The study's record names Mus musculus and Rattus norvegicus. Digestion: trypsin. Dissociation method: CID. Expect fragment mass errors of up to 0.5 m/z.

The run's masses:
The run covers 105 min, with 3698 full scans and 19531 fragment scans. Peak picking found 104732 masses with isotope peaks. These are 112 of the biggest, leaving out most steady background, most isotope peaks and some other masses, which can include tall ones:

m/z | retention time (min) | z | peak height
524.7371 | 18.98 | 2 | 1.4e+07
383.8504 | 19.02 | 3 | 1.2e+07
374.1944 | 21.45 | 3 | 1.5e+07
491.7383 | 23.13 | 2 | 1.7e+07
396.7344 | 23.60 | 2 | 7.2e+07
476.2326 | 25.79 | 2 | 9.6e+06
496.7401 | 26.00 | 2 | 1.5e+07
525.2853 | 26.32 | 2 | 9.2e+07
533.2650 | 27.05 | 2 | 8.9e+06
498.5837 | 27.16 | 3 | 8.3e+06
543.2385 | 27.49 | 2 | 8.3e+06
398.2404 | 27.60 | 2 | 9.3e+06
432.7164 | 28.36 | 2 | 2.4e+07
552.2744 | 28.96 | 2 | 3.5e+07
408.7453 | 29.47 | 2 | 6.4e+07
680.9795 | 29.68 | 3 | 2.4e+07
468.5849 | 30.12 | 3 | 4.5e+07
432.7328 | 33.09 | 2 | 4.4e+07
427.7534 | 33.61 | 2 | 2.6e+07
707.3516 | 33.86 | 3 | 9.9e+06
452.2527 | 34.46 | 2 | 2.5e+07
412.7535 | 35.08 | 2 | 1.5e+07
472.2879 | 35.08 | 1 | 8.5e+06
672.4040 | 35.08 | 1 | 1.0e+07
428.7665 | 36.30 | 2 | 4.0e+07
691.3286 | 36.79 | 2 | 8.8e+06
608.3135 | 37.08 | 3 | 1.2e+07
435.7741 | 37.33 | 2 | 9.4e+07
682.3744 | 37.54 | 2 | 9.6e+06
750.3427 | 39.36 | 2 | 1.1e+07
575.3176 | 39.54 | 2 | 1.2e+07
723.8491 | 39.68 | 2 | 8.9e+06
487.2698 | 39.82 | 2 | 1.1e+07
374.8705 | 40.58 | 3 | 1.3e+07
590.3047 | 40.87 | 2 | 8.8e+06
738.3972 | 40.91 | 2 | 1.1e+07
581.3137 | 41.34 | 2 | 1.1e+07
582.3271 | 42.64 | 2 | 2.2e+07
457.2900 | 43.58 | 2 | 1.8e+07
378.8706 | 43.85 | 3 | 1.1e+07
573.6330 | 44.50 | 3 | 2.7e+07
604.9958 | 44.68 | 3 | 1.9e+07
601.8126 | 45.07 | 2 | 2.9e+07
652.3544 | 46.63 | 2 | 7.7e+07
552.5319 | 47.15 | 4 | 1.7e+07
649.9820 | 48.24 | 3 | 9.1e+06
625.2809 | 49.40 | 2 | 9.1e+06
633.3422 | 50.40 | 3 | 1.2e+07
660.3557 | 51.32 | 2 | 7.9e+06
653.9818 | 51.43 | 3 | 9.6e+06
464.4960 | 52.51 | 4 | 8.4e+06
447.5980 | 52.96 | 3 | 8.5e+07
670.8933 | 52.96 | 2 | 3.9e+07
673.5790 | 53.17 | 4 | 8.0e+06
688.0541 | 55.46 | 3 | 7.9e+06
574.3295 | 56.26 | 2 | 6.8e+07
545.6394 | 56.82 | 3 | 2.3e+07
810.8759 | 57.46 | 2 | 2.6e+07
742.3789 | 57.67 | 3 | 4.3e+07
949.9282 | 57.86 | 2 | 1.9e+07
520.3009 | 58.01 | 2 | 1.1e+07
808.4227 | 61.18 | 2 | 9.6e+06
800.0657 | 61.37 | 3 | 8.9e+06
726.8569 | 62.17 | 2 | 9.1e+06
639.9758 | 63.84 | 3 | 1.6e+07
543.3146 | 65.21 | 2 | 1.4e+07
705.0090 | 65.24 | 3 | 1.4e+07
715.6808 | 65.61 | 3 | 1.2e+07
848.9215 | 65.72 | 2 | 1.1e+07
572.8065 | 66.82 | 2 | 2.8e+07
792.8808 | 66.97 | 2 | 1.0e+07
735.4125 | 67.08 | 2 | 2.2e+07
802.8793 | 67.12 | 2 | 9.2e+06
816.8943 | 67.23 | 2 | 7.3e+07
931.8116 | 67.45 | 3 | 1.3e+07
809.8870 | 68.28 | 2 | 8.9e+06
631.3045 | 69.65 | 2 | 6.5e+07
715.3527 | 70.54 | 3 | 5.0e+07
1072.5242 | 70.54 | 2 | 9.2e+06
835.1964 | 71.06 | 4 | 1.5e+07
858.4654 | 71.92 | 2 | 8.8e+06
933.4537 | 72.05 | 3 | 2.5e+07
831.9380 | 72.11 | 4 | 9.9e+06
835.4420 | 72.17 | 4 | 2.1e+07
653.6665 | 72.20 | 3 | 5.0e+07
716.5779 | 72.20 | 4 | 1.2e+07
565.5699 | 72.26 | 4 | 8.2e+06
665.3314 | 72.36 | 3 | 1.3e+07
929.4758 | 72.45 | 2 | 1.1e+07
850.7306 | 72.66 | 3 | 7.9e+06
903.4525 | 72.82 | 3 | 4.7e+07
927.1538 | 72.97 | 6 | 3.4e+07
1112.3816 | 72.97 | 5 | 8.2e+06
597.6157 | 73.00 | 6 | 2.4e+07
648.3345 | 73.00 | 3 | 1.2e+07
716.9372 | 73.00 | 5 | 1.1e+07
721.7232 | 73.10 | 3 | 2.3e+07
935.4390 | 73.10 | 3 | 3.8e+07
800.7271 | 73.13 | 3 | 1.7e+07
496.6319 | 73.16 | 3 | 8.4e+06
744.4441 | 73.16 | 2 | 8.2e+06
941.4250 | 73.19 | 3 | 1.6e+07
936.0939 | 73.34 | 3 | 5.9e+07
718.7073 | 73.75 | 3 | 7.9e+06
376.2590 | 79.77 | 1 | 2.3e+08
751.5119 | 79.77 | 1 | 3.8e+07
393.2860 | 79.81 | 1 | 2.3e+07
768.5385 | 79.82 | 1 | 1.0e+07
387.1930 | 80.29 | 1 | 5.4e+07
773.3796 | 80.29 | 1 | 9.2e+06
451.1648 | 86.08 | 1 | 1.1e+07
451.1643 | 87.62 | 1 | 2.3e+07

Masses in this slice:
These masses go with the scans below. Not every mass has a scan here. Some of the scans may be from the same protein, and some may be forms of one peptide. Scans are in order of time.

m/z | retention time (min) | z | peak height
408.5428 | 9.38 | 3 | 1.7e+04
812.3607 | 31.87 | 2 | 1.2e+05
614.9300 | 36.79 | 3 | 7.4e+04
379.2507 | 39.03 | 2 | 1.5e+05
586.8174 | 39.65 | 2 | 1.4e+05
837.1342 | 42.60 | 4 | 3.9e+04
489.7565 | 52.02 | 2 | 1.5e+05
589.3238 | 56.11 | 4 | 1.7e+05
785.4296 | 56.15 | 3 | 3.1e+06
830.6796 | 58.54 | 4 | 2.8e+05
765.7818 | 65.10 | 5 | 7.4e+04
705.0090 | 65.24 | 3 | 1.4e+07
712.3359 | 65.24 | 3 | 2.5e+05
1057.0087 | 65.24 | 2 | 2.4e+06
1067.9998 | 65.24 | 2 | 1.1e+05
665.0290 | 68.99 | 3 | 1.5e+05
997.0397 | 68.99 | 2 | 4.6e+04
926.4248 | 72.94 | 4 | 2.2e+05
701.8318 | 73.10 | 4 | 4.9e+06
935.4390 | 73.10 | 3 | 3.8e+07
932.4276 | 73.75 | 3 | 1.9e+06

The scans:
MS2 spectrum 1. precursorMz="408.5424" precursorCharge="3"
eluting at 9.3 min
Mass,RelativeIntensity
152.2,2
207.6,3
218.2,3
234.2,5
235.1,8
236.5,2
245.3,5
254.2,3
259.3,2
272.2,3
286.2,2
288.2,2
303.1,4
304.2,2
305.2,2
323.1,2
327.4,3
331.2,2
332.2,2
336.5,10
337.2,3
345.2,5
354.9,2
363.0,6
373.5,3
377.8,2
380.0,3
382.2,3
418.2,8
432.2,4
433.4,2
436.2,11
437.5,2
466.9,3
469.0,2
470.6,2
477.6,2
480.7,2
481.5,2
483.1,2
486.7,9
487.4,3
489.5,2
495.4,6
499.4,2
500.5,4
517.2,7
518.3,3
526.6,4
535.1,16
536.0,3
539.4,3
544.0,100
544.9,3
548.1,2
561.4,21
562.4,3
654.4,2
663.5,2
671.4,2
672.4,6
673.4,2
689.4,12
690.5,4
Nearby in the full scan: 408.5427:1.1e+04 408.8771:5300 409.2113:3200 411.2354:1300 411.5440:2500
Putative peptide: HPNSVQEERK
Confidence in the match: 99%
Annotated peaks: {"303.1": "y2", "432.2": "y3", "561.4": "y4", "689.4": "y5", "345.2": "y5^2+", "495.4": "y8^2+", "544.0": "y9^2+", "235.1": "b2", "436.2": "b4", "535.1": "b5", "336.5": "y5-H2O^2+ or y5-NH3^2+", "486.7": "y8-NH3^2+ or y8-H2O^2+", "536.0": "b5 13C", "562.4": "y4 13C", "690.5": "y5 13C"}

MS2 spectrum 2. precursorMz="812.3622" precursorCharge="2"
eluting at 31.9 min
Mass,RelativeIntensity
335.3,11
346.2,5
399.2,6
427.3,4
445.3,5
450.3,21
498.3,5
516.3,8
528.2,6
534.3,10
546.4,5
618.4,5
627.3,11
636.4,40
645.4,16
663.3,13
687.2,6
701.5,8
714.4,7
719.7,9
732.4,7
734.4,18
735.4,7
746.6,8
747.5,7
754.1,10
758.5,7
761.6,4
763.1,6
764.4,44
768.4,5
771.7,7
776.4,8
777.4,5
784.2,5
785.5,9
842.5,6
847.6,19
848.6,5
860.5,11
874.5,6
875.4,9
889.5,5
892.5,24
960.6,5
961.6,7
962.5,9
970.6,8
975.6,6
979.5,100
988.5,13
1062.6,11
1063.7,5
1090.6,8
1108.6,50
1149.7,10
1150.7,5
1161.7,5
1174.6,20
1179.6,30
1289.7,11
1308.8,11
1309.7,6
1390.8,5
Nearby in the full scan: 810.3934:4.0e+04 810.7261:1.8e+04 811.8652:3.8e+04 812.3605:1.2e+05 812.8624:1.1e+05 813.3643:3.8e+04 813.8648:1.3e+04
Putative peptide: VSEEAESQQWDTSK
Confidence in the match: 99%
Annotated peaks: {"335.3": "y3", "450.3": "y4", "636.4": "y5", "764.4": "y6", "892.5": "y7", "979.5": "y8", "1108.6": "y9", "1179.6": "y10", "1308.8": "y11", "719.7": "y12^2+", "763.1": "y13^2+", "445.3": "b4", "516.3": "b5", "645.4": "b6", "732.4": "b7", "860.5": "b8", "988.5": "b9", "1174.6": "b10", "1289.7": "b11", "1390.8": "b12", "618.4": "y5-H2O", "874.5": "y7-H2O", "875.4": "y7-NH3", "961.6": "y8-H2O", "962.5": "y8-NH3", "1090.6": "y9-H2O", "1161.7": "y10-H2O", "754.1": "y13-H2O^2+", "427.3": "b4-H2O", "498.3": "b5-H2O", "627.3": "b6-H2O", "714.4": "b7-H2O", "842.5": "b8-H2O", "970.6": "b9-H2O", "1309.7": "y11 13C"}

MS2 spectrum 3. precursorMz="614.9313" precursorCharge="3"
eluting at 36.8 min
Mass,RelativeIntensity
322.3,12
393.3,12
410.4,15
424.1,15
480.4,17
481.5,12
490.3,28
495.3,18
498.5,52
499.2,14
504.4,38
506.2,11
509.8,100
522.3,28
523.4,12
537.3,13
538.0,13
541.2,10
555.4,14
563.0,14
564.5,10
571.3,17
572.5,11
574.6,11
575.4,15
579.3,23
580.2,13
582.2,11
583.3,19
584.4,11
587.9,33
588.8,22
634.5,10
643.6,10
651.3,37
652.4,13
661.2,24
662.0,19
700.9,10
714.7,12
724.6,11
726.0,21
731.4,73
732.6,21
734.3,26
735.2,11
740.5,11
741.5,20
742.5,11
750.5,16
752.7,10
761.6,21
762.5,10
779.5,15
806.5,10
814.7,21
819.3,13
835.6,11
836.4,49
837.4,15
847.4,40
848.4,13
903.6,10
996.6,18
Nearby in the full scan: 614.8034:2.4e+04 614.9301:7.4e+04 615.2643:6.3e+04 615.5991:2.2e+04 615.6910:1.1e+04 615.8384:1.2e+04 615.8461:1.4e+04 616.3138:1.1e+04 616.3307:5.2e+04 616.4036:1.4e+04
Putative peptide: M[Oxidation]REGDELC[Carbamidomethyl]GQEEAFR
Confidence in the match: 99%
Annotated peaks: {"322.3": "y2", "393.3": "y3", "522.3": "y4", "651.3": "y5", "779.5": "y6", "836.4": "y7", "498.5": "y8^2+", "555.4": "y9^2+", "490.3": "b4", "734.3": "b6", "847.4": "b7", "504.4": "b8^2+", "661.2": "b11^2+", "726.0": "b12^2+", "587.9": "b10-H2O^2+", "523.4": "y4 13C", "652.4": "y5 13C", "735.2": "b6 13C", "837.4": "y7 13C"}

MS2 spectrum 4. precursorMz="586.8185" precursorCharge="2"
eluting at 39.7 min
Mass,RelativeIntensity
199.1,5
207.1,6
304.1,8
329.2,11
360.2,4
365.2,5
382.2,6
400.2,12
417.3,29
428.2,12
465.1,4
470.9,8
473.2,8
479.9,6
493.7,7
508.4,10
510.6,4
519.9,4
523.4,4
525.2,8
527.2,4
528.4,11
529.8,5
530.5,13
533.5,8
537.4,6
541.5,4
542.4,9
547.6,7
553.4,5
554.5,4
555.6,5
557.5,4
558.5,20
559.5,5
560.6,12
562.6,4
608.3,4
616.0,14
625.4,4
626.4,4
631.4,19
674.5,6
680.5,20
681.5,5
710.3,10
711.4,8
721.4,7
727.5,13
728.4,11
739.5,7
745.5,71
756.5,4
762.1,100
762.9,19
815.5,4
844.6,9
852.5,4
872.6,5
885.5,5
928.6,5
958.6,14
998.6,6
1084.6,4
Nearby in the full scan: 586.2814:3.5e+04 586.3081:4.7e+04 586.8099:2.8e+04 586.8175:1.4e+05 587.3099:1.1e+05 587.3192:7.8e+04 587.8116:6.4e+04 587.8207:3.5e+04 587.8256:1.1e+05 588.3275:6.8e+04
Putative peptide: VDNVNTIIER
Confidence in the match: 99%
Annotated peaks: {"304.1": "y2", "417.3": "y3", "530.5": "y4", "631.4": "y5", "745.5": "y6", "844.6": "y7", "958.6": "y8", "479.9": "y8^2+", "537.4": "y9^2+", "329.2": "b3", "428.2": "b4", "542.4": "b5", "756.5": "b7", "998.6": "b9", "727.5": "y6-H2O", "528.4": "y9-H2O^2+", "525.2": "b5-NH3", "739.5": "b7-NH3", "852.5": "b8-NH3", "400.2": "a4 or y3-NH3"}

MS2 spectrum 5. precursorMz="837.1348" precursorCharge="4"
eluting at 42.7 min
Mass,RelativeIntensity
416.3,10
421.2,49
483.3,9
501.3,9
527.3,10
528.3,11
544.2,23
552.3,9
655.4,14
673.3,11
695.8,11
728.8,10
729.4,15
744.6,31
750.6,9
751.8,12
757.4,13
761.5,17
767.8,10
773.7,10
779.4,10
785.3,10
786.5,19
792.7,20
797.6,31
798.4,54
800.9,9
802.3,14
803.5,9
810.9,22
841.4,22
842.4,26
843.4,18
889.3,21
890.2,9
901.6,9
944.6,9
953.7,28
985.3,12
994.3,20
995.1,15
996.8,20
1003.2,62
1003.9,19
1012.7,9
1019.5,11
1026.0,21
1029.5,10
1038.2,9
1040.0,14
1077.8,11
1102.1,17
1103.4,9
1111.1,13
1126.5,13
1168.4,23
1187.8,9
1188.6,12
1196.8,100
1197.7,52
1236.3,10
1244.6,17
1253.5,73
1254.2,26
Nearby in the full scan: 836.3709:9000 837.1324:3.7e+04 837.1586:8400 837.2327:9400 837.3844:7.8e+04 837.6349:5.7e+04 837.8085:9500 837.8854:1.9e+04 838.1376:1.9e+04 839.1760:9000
Putative peptide: VSEEAESQQWDTSKGDQVSQN[Deamidated]GLPAEQGSPR
Confidence in the match: 80%
Annotated peaks: {"416.3": "y4", "544.2": "y5", "673.3": "y6", "744.6": "y7", "841.4": "y8", "421.2": "y8^2+", "1126.5": "y11", "889.3": "b16^2+", "953.7": "b17^2+", "1003.2": "b18^2+", "1168.4": "b21^2+", "1196.8": "b22^2+", "1253.5": "b23^2+", "527.3": "y5-NH3", "842.4": "y16^2+ or b8-H2O"}

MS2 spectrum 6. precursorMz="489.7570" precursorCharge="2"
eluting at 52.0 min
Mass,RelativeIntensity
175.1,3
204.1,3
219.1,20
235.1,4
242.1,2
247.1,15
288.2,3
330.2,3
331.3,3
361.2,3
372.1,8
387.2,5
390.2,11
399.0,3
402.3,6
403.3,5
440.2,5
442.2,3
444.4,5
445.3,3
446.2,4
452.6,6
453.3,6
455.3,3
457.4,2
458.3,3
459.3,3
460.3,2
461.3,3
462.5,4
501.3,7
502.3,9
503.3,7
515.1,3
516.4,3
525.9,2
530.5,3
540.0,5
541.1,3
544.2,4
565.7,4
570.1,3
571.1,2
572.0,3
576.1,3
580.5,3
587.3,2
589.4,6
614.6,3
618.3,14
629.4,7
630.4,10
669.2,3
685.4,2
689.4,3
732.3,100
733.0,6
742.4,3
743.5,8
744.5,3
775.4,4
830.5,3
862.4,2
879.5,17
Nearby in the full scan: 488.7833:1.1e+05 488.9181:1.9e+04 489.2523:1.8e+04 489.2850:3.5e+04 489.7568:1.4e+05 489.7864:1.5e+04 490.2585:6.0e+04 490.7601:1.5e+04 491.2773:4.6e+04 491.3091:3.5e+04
Putative peptide: VFNDLWGK
Confidence in the match: 99%
Annotated peaks: {"204.1": "y2", "390.2": "y3", "618.3": "y5", "732.3": "y6", "879.5": "y7", "247.1": "b2", "361.2": "b3", "589.4": "b5", "775.4": "b6", "372.1": "y3-H2O", "862.4": "y7-NH3", "458.3": "b4-H2O", "219.1": "a2"}

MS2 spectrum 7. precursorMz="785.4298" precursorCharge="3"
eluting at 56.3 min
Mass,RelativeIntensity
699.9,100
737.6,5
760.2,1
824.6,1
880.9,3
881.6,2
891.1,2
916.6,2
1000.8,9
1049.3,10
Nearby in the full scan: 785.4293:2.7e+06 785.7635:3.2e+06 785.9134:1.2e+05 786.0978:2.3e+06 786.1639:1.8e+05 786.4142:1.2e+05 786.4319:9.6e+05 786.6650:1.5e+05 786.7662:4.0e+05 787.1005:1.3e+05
Putative peptide: GSLPPAALEPQTTVIHNPVDGIK
Confidence in the match: 90%
Annotated peaks: {"880.9": "y16^2+", "916.6": "y17^2+", "1000.8": "y19^2+", "1049.3": "y20^2+", "699.9": "y20^3+", "737.6": "y21^3+"}

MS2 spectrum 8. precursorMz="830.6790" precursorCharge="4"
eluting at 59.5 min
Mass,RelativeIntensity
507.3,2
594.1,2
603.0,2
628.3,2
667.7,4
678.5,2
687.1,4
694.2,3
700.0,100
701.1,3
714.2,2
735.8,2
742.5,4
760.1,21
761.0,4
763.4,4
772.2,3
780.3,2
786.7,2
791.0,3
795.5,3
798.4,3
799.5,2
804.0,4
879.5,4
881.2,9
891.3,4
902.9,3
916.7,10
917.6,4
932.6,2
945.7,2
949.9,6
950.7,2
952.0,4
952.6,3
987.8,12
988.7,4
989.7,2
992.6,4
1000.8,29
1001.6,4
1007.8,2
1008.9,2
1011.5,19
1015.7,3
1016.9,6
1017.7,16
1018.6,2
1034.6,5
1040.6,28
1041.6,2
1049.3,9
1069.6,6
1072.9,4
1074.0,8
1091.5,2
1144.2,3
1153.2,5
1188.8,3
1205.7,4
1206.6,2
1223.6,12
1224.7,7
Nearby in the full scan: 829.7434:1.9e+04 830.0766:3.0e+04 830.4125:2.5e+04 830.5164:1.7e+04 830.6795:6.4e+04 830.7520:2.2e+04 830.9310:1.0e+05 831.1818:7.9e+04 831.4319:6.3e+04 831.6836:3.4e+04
Compared with scan 7, the neutral mass is about 965.42 Da heavier. Recurring here: that scan's y16^2+, y17^2+, y19^2+, y20^2+ and y20^3+.
Putative peptide: NSSAITS[Phospho]PKGSLPPAALEPQTTVIHNPVDGIK
Confidence in the match: 50%
Alternative assignments: NSS[Phospho]AITSPKGSLPPAALEPQTTVIHNPVDGIK (15%); NS[Phospho]SAITSPKGSLPPAALEPQTTVIHNPVDGIK (10%); NSSAITSPKGS[Phospho]LPPAALEPQTTVIHNPVDGIK (10%)
Same sequence; the site is what is uncertain.
Annotated peaks for the leading candidate: {"628.3": "y6", "742.5": "y7", "879.5": "y8", "992.6": "y9", "1091.5": "y10", "760.1": "y14^2+", "881.2": "y16^2+", "916.7": "y17^2+", "1000.8": "y19^2+", "1049.3": "y20^2+", "700.0": "y20^3+", "987.8": "y28^3+", "1011.5": "y29^3+", "1223.6": "b12", "1015.7": "b21-H3PO4^2+", "1224.7": "b12 13C"}

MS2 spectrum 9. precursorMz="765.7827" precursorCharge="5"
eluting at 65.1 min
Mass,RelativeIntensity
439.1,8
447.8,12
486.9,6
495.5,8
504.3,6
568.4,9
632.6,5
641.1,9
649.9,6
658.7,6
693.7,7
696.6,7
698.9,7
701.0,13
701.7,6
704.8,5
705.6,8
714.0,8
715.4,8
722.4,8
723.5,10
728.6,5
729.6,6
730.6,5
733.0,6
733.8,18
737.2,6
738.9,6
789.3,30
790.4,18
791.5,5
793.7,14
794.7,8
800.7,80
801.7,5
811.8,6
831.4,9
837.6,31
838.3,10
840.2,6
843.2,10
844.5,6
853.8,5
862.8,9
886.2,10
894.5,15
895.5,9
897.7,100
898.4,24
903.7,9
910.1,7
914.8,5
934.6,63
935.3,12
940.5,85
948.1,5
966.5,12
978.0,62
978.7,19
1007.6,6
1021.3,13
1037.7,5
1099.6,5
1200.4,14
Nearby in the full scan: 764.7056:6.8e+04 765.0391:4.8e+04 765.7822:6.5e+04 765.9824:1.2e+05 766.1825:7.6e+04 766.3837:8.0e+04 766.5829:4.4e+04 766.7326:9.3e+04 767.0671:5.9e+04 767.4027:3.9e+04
Putative peptide: LHTNGNQELQYQPGDHLGVFPGNHEDLVNALIER
Confidence in the match: 90%
Annotated peaks: {"715.4": "y6", "789.3": "y14^2+", "862.8": "y15^2+", "1200.4": "y22^2+", "800.7": "y22^3+", "843.2": "y23^3+", "897.7": "y24^3+", "978.0": "y26^3+", "894.5": "b8", "447.8": "b8^2+", "1007.6": "b9", "504.3": "b9^2+", "568.4": "b10^2+", "649.9": "b11^2+", "714.0": "b12^2+", "940.5": "y17^2+ or y25^3+", "895.5": "b8 13C"}

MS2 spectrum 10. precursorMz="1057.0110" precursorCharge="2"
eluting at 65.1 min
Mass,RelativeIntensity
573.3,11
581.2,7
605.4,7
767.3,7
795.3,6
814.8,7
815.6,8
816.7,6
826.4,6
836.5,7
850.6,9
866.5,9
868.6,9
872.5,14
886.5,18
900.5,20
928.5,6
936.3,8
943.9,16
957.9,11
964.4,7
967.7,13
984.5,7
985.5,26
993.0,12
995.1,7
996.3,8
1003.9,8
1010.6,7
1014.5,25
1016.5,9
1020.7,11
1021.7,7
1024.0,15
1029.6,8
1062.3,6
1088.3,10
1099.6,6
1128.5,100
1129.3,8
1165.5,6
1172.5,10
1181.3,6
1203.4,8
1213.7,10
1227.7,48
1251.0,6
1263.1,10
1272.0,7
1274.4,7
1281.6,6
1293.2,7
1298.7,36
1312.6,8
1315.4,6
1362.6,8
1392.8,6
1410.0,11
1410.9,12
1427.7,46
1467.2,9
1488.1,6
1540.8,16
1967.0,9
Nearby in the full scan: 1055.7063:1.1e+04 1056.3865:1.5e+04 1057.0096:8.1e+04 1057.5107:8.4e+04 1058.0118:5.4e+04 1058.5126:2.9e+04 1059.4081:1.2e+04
Putative peptide: TTEQLIEAVNNGDFEAYAK
Confidence in the match: 99%
Annotated peaks: {"581.2": "y5", "900.5": "y8", "1014.5": "y9", "1128.5": "y10", "1227.7": "y11", "1298.7": "y12", "1427.7": "y13", "1540.8": "y14", "573.3": "b5", "815.6": "b7", "886.5": "b8", "985.5": "b9", "1099.6": "b10", "1213.7": "b11", "1967.0": "b18", "826.4": "y7-NH3", "605.4": "y11-H2O^2+", "1281.6": "y12-NH3", "868.6": "b8-H2O", "967.7": "b9-H2O"}

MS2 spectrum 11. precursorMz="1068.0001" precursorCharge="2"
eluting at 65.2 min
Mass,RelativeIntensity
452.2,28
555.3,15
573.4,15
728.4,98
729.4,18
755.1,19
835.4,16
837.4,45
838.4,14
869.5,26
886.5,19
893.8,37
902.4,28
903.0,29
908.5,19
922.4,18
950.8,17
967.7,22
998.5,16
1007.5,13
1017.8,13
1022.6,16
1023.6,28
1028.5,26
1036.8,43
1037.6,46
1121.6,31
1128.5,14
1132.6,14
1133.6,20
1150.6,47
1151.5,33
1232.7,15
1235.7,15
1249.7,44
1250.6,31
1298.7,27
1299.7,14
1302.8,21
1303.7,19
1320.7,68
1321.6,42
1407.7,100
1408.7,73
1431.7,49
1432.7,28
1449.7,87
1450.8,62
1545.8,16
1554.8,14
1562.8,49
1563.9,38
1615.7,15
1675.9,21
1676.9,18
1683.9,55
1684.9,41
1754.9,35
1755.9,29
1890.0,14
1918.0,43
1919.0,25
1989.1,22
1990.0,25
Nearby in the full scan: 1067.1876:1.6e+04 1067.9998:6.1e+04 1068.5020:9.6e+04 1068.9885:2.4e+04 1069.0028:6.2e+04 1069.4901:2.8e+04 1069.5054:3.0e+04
Relative to scan 10, the neutral mass is about 21.98 Da heavier. Recurring here: scan 10's b5, y10 and y12. Moved by the same mass: that scan's b7 to 837.4, b8 to 908.5, b9 to 1007.5, b10 to 1121.6, b11 to 1235.7.
Putative peptide: TTEQLIEAVNNGDFEAYAK + a sodium ion in place of a proton (+21.982 Da) (site open)
Confidence in the match: 90%
Annotated peaks: {"452.2": "y4", "728.4": "y6", "1128.5": "y10", "1298.7": "y12", "1449.7": "y13", "1562.8": "y14", "1675.9": "y15", "1017.8": "y18^2+", "573.4": "b5", "837.4": "b7", "908.5": "b8", "1007.5": "b9", "1121.6": "b10", "1235.7": "b11", "1407.7": "b13", "1554.8": "b14", "1683.9": "b15", "1754.9": "b16", "1918.0": "b17", "1989.1": "b18", "1545.8": "y14-NH3", "555.3": "b5-H2O", "729.4": "y6 13C", "838.4": "b7 13C", "1299.7": "y12 13C", "1408.7": "b13 13C", "1450.8": "y13 13C", "1563.9": "y14 13C", "1676.9": "y15 13C", "1684.9": "b15 13C", "1755.9": "b16 13C", "1919.0": "b17 13C", "1990.0": "b18 13C"}

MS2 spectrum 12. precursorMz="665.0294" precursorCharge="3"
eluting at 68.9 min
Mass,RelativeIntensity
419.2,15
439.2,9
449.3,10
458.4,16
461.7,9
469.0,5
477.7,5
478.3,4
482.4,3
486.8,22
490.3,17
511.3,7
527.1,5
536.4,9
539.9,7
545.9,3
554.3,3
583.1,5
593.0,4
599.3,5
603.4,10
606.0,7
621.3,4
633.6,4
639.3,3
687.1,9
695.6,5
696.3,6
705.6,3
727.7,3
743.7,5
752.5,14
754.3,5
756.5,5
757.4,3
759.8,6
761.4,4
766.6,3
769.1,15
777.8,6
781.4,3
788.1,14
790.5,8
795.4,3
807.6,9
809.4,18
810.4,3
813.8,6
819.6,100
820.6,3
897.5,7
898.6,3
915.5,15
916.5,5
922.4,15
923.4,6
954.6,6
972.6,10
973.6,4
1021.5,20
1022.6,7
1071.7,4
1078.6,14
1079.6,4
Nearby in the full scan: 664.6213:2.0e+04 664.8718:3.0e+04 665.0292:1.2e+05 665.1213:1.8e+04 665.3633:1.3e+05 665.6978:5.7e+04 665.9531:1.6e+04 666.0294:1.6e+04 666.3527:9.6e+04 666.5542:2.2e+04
Putative peptide: NPQVPC[Carbamidomethyl]ILVGPGTGIAPFR
Confidence in the match: 99%
Annotated peaks: {"419.2": "y3", "490.3": "y4", "603.4": "y5", "761.4": "y7", "915.5": "y9", "458.4": "y9^2+", "972.6": "y10", "486.8": "y10^2+", "1071.7": "y11", "593.0": "y12^2+", "439.2": "b4", "696.3": "b6", "809.4": "b7", "922.4": "b8", "461.7": "b8^2+", "1021.5": "b9", "511.3": "b9^2+", "1078.6": "b10", "752.5": "b15^2+", "788.1": "b16^2+", "449.3": "y9-H2O^2+", "769.1": "y15-H2O^2+", "687.1": "b14-H2O^2+", "536.4": "y11^2+ or b5", "810.4": "b7 13C", "916.5": "y9 13C", "923.4": "b8 13C", "973.6": "y10 13C", "1022.6": "b9 13C", "1079.6": "b10 13C"}

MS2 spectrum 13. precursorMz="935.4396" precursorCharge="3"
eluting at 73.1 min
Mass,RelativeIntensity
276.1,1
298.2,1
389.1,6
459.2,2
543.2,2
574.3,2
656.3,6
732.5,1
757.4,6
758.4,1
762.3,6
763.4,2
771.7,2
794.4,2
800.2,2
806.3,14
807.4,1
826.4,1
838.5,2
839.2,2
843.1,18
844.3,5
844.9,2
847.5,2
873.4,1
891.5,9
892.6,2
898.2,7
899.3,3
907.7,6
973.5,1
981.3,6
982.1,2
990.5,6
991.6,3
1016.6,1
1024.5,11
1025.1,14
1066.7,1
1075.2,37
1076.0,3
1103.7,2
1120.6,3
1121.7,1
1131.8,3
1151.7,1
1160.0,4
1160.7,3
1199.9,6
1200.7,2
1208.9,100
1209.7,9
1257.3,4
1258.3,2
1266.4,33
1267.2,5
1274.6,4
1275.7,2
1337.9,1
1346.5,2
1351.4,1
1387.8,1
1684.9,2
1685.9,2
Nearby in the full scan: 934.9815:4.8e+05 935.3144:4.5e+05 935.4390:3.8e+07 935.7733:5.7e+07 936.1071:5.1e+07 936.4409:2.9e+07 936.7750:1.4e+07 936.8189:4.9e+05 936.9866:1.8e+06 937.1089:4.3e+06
Putative peptide: IC[Carbamidomethyl]DPGLTSFEPEALGNLVEGMDFHR
Confidence in the match: 99%
Annotated peaks: {"574.3": "y4", "762.3": "y6", "891.5": "y7", "990.5": "y8", "1274.6": "y11", "1684.9": "y15", "843.1": "y15^2+", "981.3": "y17^2+", "1024.5": "y18^2+", "1075.2": "y19^2+", "1131.8": "y20^2+", "1160.0": "y21^2+", "1208.9": "y22^2+", "806.3": "y22^3+", "1266.4": "y23^2+", "389.1": "b3", "656.3": "b6", "757.4": "b7", "1120.6": "b10", "1257.3": "y23-H2O^2+", "758.4": "b7 13C", "763.4": "y6 13C", "892.6": "y7 13C", "1121.7": "b10 13C", "1275.7": "y11 13C", "1685.9": "y15 13C"}

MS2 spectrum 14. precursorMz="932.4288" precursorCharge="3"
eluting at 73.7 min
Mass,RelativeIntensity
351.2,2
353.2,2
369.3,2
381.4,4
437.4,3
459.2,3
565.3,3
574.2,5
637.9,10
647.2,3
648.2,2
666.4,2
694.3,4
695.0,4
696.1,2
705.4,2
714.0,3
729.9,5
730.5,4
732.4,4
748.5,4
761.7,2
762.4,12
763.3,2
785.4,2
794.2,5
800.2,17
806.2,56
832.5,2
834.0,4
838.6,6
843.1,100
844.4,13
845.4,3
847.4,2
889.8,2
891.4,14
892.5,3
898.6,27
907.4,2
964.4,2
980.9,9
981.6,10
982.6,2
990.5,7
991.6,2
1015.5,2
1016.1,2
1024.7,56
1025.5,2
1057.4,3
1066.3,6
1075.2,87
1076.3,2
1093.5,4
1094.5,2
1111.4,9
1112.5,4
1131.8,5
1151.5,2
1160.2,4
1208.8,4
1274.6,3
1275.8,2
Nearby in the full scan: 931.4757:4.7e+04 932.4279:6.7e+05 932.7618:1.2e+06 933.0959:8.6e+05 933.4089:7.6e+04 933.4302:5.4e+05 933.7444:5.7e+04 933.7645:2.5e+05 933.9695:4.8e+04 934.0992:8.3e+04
Relative to scan 13, this peptide measures about 9.03 Da lighter. Recurring here: scan 13's y8, y11, y15^2+, y17^2+, y18^2+, y19^2+, y20^2+ and y22^3+. Moved by the same mass: that scan's b6 to 647.2, b7 to 748.5, b10 to 1111.4.
Putative peptide: IC[Trioxidation]DPGLTSFEPEALGNLVEGMDFHR
Confidence in the match: 85%
Annotated peaks: {"574.2": "y4", "762.4": "y6", "891.4": "y7", "990.5": "y8", "1274.6": "y11", "637.9": "y11^2+", "694.3": "y12^2+", "729.9": "y13^2+", "843.1": "y15^2+", "907.4": "y16^2+", "980.9": "y17^2+", "1024.7": "y18^2+", "1075.2": "y19^2+", "1131.8": "y20^2+", "806.2": "y22^3+", "844.4": "y23^3+", "647.2": "b6", "748.5": "b7", "1111.4": "b10", "898.6": "y16-H2O^2+", "800.2": "y22-H2O^3+", "1093.5": "b10-H2O", "763.3": "y6 13C", "892.5": "y7 13C", "991.6": "y8 13C", "1094.5": "b10-H2O 13C", "1112.5": "b10 13C"}

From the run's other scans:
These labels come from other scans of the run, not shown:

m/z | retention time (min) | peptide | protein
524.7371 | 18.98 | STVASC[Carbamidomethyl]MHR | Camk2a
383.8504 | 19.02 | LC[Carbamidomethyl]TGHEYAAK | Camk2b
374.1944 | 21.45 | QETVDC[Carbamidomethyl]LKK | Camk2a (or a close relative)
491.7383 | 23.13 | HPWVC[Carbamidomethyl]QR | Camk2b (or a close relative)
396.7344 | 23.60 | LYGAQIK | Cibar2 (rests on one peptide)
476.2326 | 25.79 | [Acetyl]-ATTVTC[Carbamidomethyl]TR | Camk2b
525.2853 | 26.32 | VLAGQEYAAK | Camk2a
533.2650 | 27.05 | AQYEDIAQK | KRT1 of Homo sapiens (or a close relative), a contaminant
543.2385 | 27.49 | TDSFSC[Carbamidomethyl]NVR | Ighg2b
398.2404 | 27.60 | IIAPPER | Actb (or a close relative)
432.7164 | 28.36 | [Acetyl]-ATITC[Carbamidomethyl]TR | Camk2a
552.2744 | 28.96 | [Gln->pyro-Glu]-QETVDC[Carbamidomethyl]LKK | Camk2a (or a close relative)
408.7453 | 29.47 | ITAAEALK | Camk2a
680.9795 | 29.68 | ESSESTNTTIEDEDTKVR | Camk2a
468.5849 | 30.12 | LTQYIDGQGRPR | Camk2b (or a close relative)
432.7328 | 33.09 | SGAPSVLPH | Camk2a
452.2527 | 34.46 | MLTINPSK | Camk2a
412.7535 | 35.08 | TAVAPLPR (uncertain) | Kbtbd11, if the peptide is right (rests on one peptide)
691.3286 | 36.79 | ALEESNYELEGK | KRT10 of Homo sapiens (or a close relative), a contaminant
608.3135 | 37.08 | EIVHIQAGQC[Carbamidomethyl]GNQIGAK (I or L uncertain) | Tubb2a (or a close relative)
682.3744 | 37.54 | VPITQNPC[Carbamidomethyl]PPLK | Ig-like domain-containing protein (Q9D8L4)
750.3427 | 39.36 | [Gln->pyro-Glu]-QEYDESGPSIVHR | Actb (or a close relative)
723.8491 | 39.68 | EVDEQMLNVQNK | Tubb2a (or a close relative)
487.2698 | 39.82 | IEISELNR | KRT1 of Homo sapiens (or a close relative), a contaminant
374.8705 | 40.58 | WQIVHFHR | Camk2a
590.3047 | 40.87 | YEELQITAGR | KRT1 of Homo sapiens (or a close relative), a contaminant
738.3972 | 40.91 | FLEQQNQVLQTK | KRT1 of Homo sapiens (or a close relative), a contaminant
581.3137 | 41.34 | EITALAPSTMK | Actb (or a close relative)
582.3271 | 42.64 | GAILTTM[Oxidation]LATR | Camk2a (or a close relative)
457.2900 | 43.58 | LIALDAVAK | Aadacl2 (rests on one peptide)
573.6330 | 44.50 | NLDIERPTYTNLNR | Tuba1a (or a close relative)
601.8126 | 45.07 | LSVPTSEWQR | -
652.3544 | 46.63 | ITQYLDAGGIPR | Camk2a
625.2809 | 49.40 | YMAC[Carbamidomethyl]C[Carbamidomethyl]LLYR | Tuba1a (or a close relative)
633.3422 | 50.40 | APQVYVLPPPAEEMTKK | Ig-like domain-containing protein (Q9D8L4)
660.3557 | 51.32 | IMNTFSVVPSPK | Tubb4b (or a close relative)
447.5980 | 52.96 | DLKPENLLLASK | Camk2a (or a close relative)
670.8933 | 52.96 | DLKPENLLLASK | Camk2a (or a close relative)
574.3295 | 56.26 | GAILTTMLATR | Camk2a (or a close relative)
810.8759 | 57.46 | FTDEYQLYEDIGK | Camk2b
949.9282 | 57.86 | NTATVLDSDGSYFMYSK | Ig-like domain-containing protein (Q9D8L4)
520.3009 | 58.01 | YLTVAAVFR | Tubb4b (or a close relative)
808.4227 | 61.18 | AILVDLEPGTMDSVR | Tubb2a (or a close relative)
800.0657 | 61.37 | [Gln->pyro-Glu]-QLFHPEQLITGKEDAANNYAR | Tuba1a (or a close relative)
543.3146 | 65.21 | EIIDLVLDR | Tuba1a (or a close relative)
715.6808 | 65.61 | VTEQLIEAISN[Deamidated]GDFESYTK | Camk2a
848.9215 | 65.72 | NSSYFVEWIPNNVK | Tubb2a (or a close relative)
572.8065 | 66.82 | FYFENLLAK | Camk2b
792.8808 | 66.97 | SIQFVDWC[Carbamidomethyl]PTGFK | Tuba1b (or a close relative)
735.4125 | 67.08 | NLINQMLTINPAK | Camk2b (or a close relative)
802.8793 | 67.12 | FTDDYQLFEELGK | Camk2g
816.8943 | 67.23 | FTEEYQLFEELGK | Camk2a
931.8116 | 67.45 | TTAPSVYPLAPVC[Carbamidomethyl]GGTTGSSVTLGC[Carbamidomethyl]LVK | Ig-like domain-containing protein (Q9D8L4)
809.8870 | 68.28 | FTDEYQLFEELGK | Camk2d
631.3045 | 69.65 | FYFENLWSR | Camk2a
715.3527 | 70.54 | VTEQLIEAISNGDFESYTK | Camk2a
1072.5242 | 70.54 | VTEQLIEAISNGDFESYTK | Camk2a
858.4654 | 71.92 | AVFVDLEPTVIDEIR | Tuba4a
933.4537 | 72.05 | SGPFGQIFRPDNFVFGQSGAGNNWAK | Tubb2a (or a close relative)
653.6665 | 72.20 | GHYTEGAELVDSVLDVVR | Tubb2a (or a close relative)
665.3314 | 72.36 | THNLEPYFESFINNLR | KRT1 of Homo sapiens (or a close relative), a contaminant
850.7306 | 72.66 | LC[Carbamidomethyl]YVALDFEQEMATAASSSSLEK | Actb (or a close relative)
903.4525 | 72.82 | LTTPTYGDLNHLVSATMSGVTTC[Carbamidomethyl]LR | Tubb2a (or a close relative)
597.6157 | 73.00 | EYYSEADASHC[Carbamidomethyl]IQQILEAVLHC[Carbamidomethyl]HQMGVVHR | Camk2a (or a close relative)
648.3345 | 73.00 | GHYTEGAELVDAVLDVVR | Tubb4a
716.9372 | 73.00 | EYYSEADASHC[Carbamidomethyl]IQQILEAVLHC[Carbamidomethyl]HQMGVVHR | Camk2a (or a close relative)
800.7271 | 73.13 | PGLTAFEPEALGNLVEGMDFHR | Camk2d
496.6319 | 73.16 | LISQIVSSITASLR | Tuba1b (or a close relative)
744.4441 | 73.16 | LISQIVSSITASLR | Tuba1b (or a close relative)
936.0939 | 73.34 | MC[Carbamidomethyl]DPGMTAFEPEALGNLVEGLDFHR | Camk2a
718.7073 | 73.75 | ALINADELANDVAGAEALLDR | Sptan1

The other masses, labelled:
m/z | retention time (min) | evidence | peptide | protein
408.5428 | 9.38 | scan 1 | HPNSVQEERK | Nos1
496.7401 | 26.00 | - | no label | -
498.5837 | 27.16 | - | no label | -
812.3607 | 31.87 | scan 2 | VSEEAESQQWDTSK | Sptbn1
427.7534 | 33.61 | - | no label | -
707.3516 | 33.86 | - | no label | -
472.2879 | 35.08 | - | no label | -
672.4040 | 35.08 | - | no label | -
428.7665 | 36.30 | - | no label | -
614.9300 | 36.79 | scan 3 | M[Oxidation]REGDELC[Carbamidomethyl]GQEEAFR | Nos1
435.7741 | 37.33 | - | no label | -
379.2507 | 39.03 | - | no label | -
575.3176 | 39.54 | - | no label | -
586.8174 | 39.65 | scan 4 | VDNVNTIIER | a variant or close relative of Sptbn1
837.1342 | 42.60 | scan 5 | VSEEAESQQWDTSKGDQVSQN[Deamidated]GLPAEQGSPR (uncertain) | Sptbn1, if the peptide is right
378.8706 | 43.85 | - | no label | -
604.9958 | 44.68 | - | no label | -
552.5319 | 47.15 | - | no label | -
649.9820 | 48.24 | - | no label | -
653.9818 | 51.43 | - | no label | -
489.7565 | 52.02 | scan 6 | VFNDLWGK | Nos1
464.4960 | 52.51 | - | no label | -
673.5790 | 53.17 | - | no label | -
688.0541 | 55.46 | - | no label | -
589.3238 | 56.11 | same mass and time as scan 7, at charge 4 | GSLPPAALEPQTTVIHNPVDGIK | Camk2b
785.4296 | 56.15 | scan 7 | GSLPPAALEPQTTVIHNPVDGIK | Camk2b
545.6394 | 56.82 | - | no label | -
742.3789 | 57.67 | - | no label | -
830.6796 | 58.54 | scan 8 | NSSAITS[Phospho]PKGSLPPAALEPQTTVIHNPVDGIK (site uncertain) | Camk2b
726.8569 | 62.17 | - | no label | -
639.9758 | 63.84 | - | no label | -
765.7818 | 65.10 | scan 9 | LHTNGNQELQYQPGDHLGVFPGNHEDLVNALIER | Nos1
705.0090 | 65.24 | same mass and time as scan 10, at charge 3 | TTEQLIEAVNNGDFEAYAK | Camk2b
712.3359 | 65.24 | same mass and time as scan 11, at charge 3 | TTEQLIEAVNNGDFEAYAK + a sodium ion in place of a proton (+21.982 Da) (site open) | Camk2b
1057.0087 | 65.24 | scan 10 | TTEQLIEAVNNGDFEAYAK | Camk2b
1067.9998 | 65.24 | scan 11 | TTEQLIEAVNNGDFEAYAK with a sodium ion in place of a proton (+21.982 Da) (unlocalised) | Camk2b
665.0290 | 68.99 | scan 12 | NPQVPC[Carbamidomethyl]ILVGPGTGIAPFR | Nos1
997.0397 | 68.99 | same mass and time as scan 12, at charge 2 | NPQVPC[Carbamidomethyl]ILVGPGTGIAPFR | Nos1
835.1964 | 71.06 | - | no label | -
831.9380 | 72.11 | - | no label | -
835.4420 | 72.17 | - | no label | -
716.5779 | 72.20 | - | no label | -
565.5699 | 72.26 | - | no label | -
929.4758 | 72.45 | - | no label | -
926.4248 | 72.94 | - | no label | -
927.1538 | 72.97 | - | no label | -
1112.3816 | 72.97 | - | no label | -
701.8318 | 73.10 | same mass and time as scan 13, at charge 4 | IC[Carbamidomethyl]DPGLTSFEPEALGNLVEGMDFHR | Camk2b
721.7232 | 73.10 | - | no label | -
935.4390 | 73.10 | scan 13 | IC[Carbamidomethyl]DPGLTSFEPEALGNLVEGMDFHR | Camk2b
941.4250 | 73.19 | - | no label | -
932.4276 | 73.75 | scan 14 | IC[Trioxidation]DPGLTSFEPEALGNLVEGMDFHR | Camk2b
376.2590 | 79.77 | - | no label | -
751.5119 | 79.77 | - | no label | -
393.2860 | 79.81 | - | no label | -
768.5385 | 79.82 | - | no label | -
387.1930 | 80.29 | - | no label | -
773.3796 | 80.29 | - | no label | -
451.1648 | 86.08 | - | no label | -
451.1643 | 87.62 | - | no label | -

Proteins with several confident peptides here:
- Scans 1, 3, 6, 9 and 12: 5 peptides of Nitric oxide synthase 1 (Nos1, Q9Z0J4). These scans cover residues 256-263, 830-839, 914-928, 1017-1050 and 1239-1257 of its 1429 residues.
- Scans 2 and 4: 2 peptides of Spectrin beta chain, non-erythrocytic 1 (Sptbn1, Q62261) or of its close relatives. Scan 5 may belong here too.
- Scans 7, 8, 10, 11, 13 and 14: 4 peptides of Calcium/calmodulin-dependent protein kinase type II subunit beta (Camk2b, P28652). These scans cover residues 361-392 and 417-460 of its 542 residues.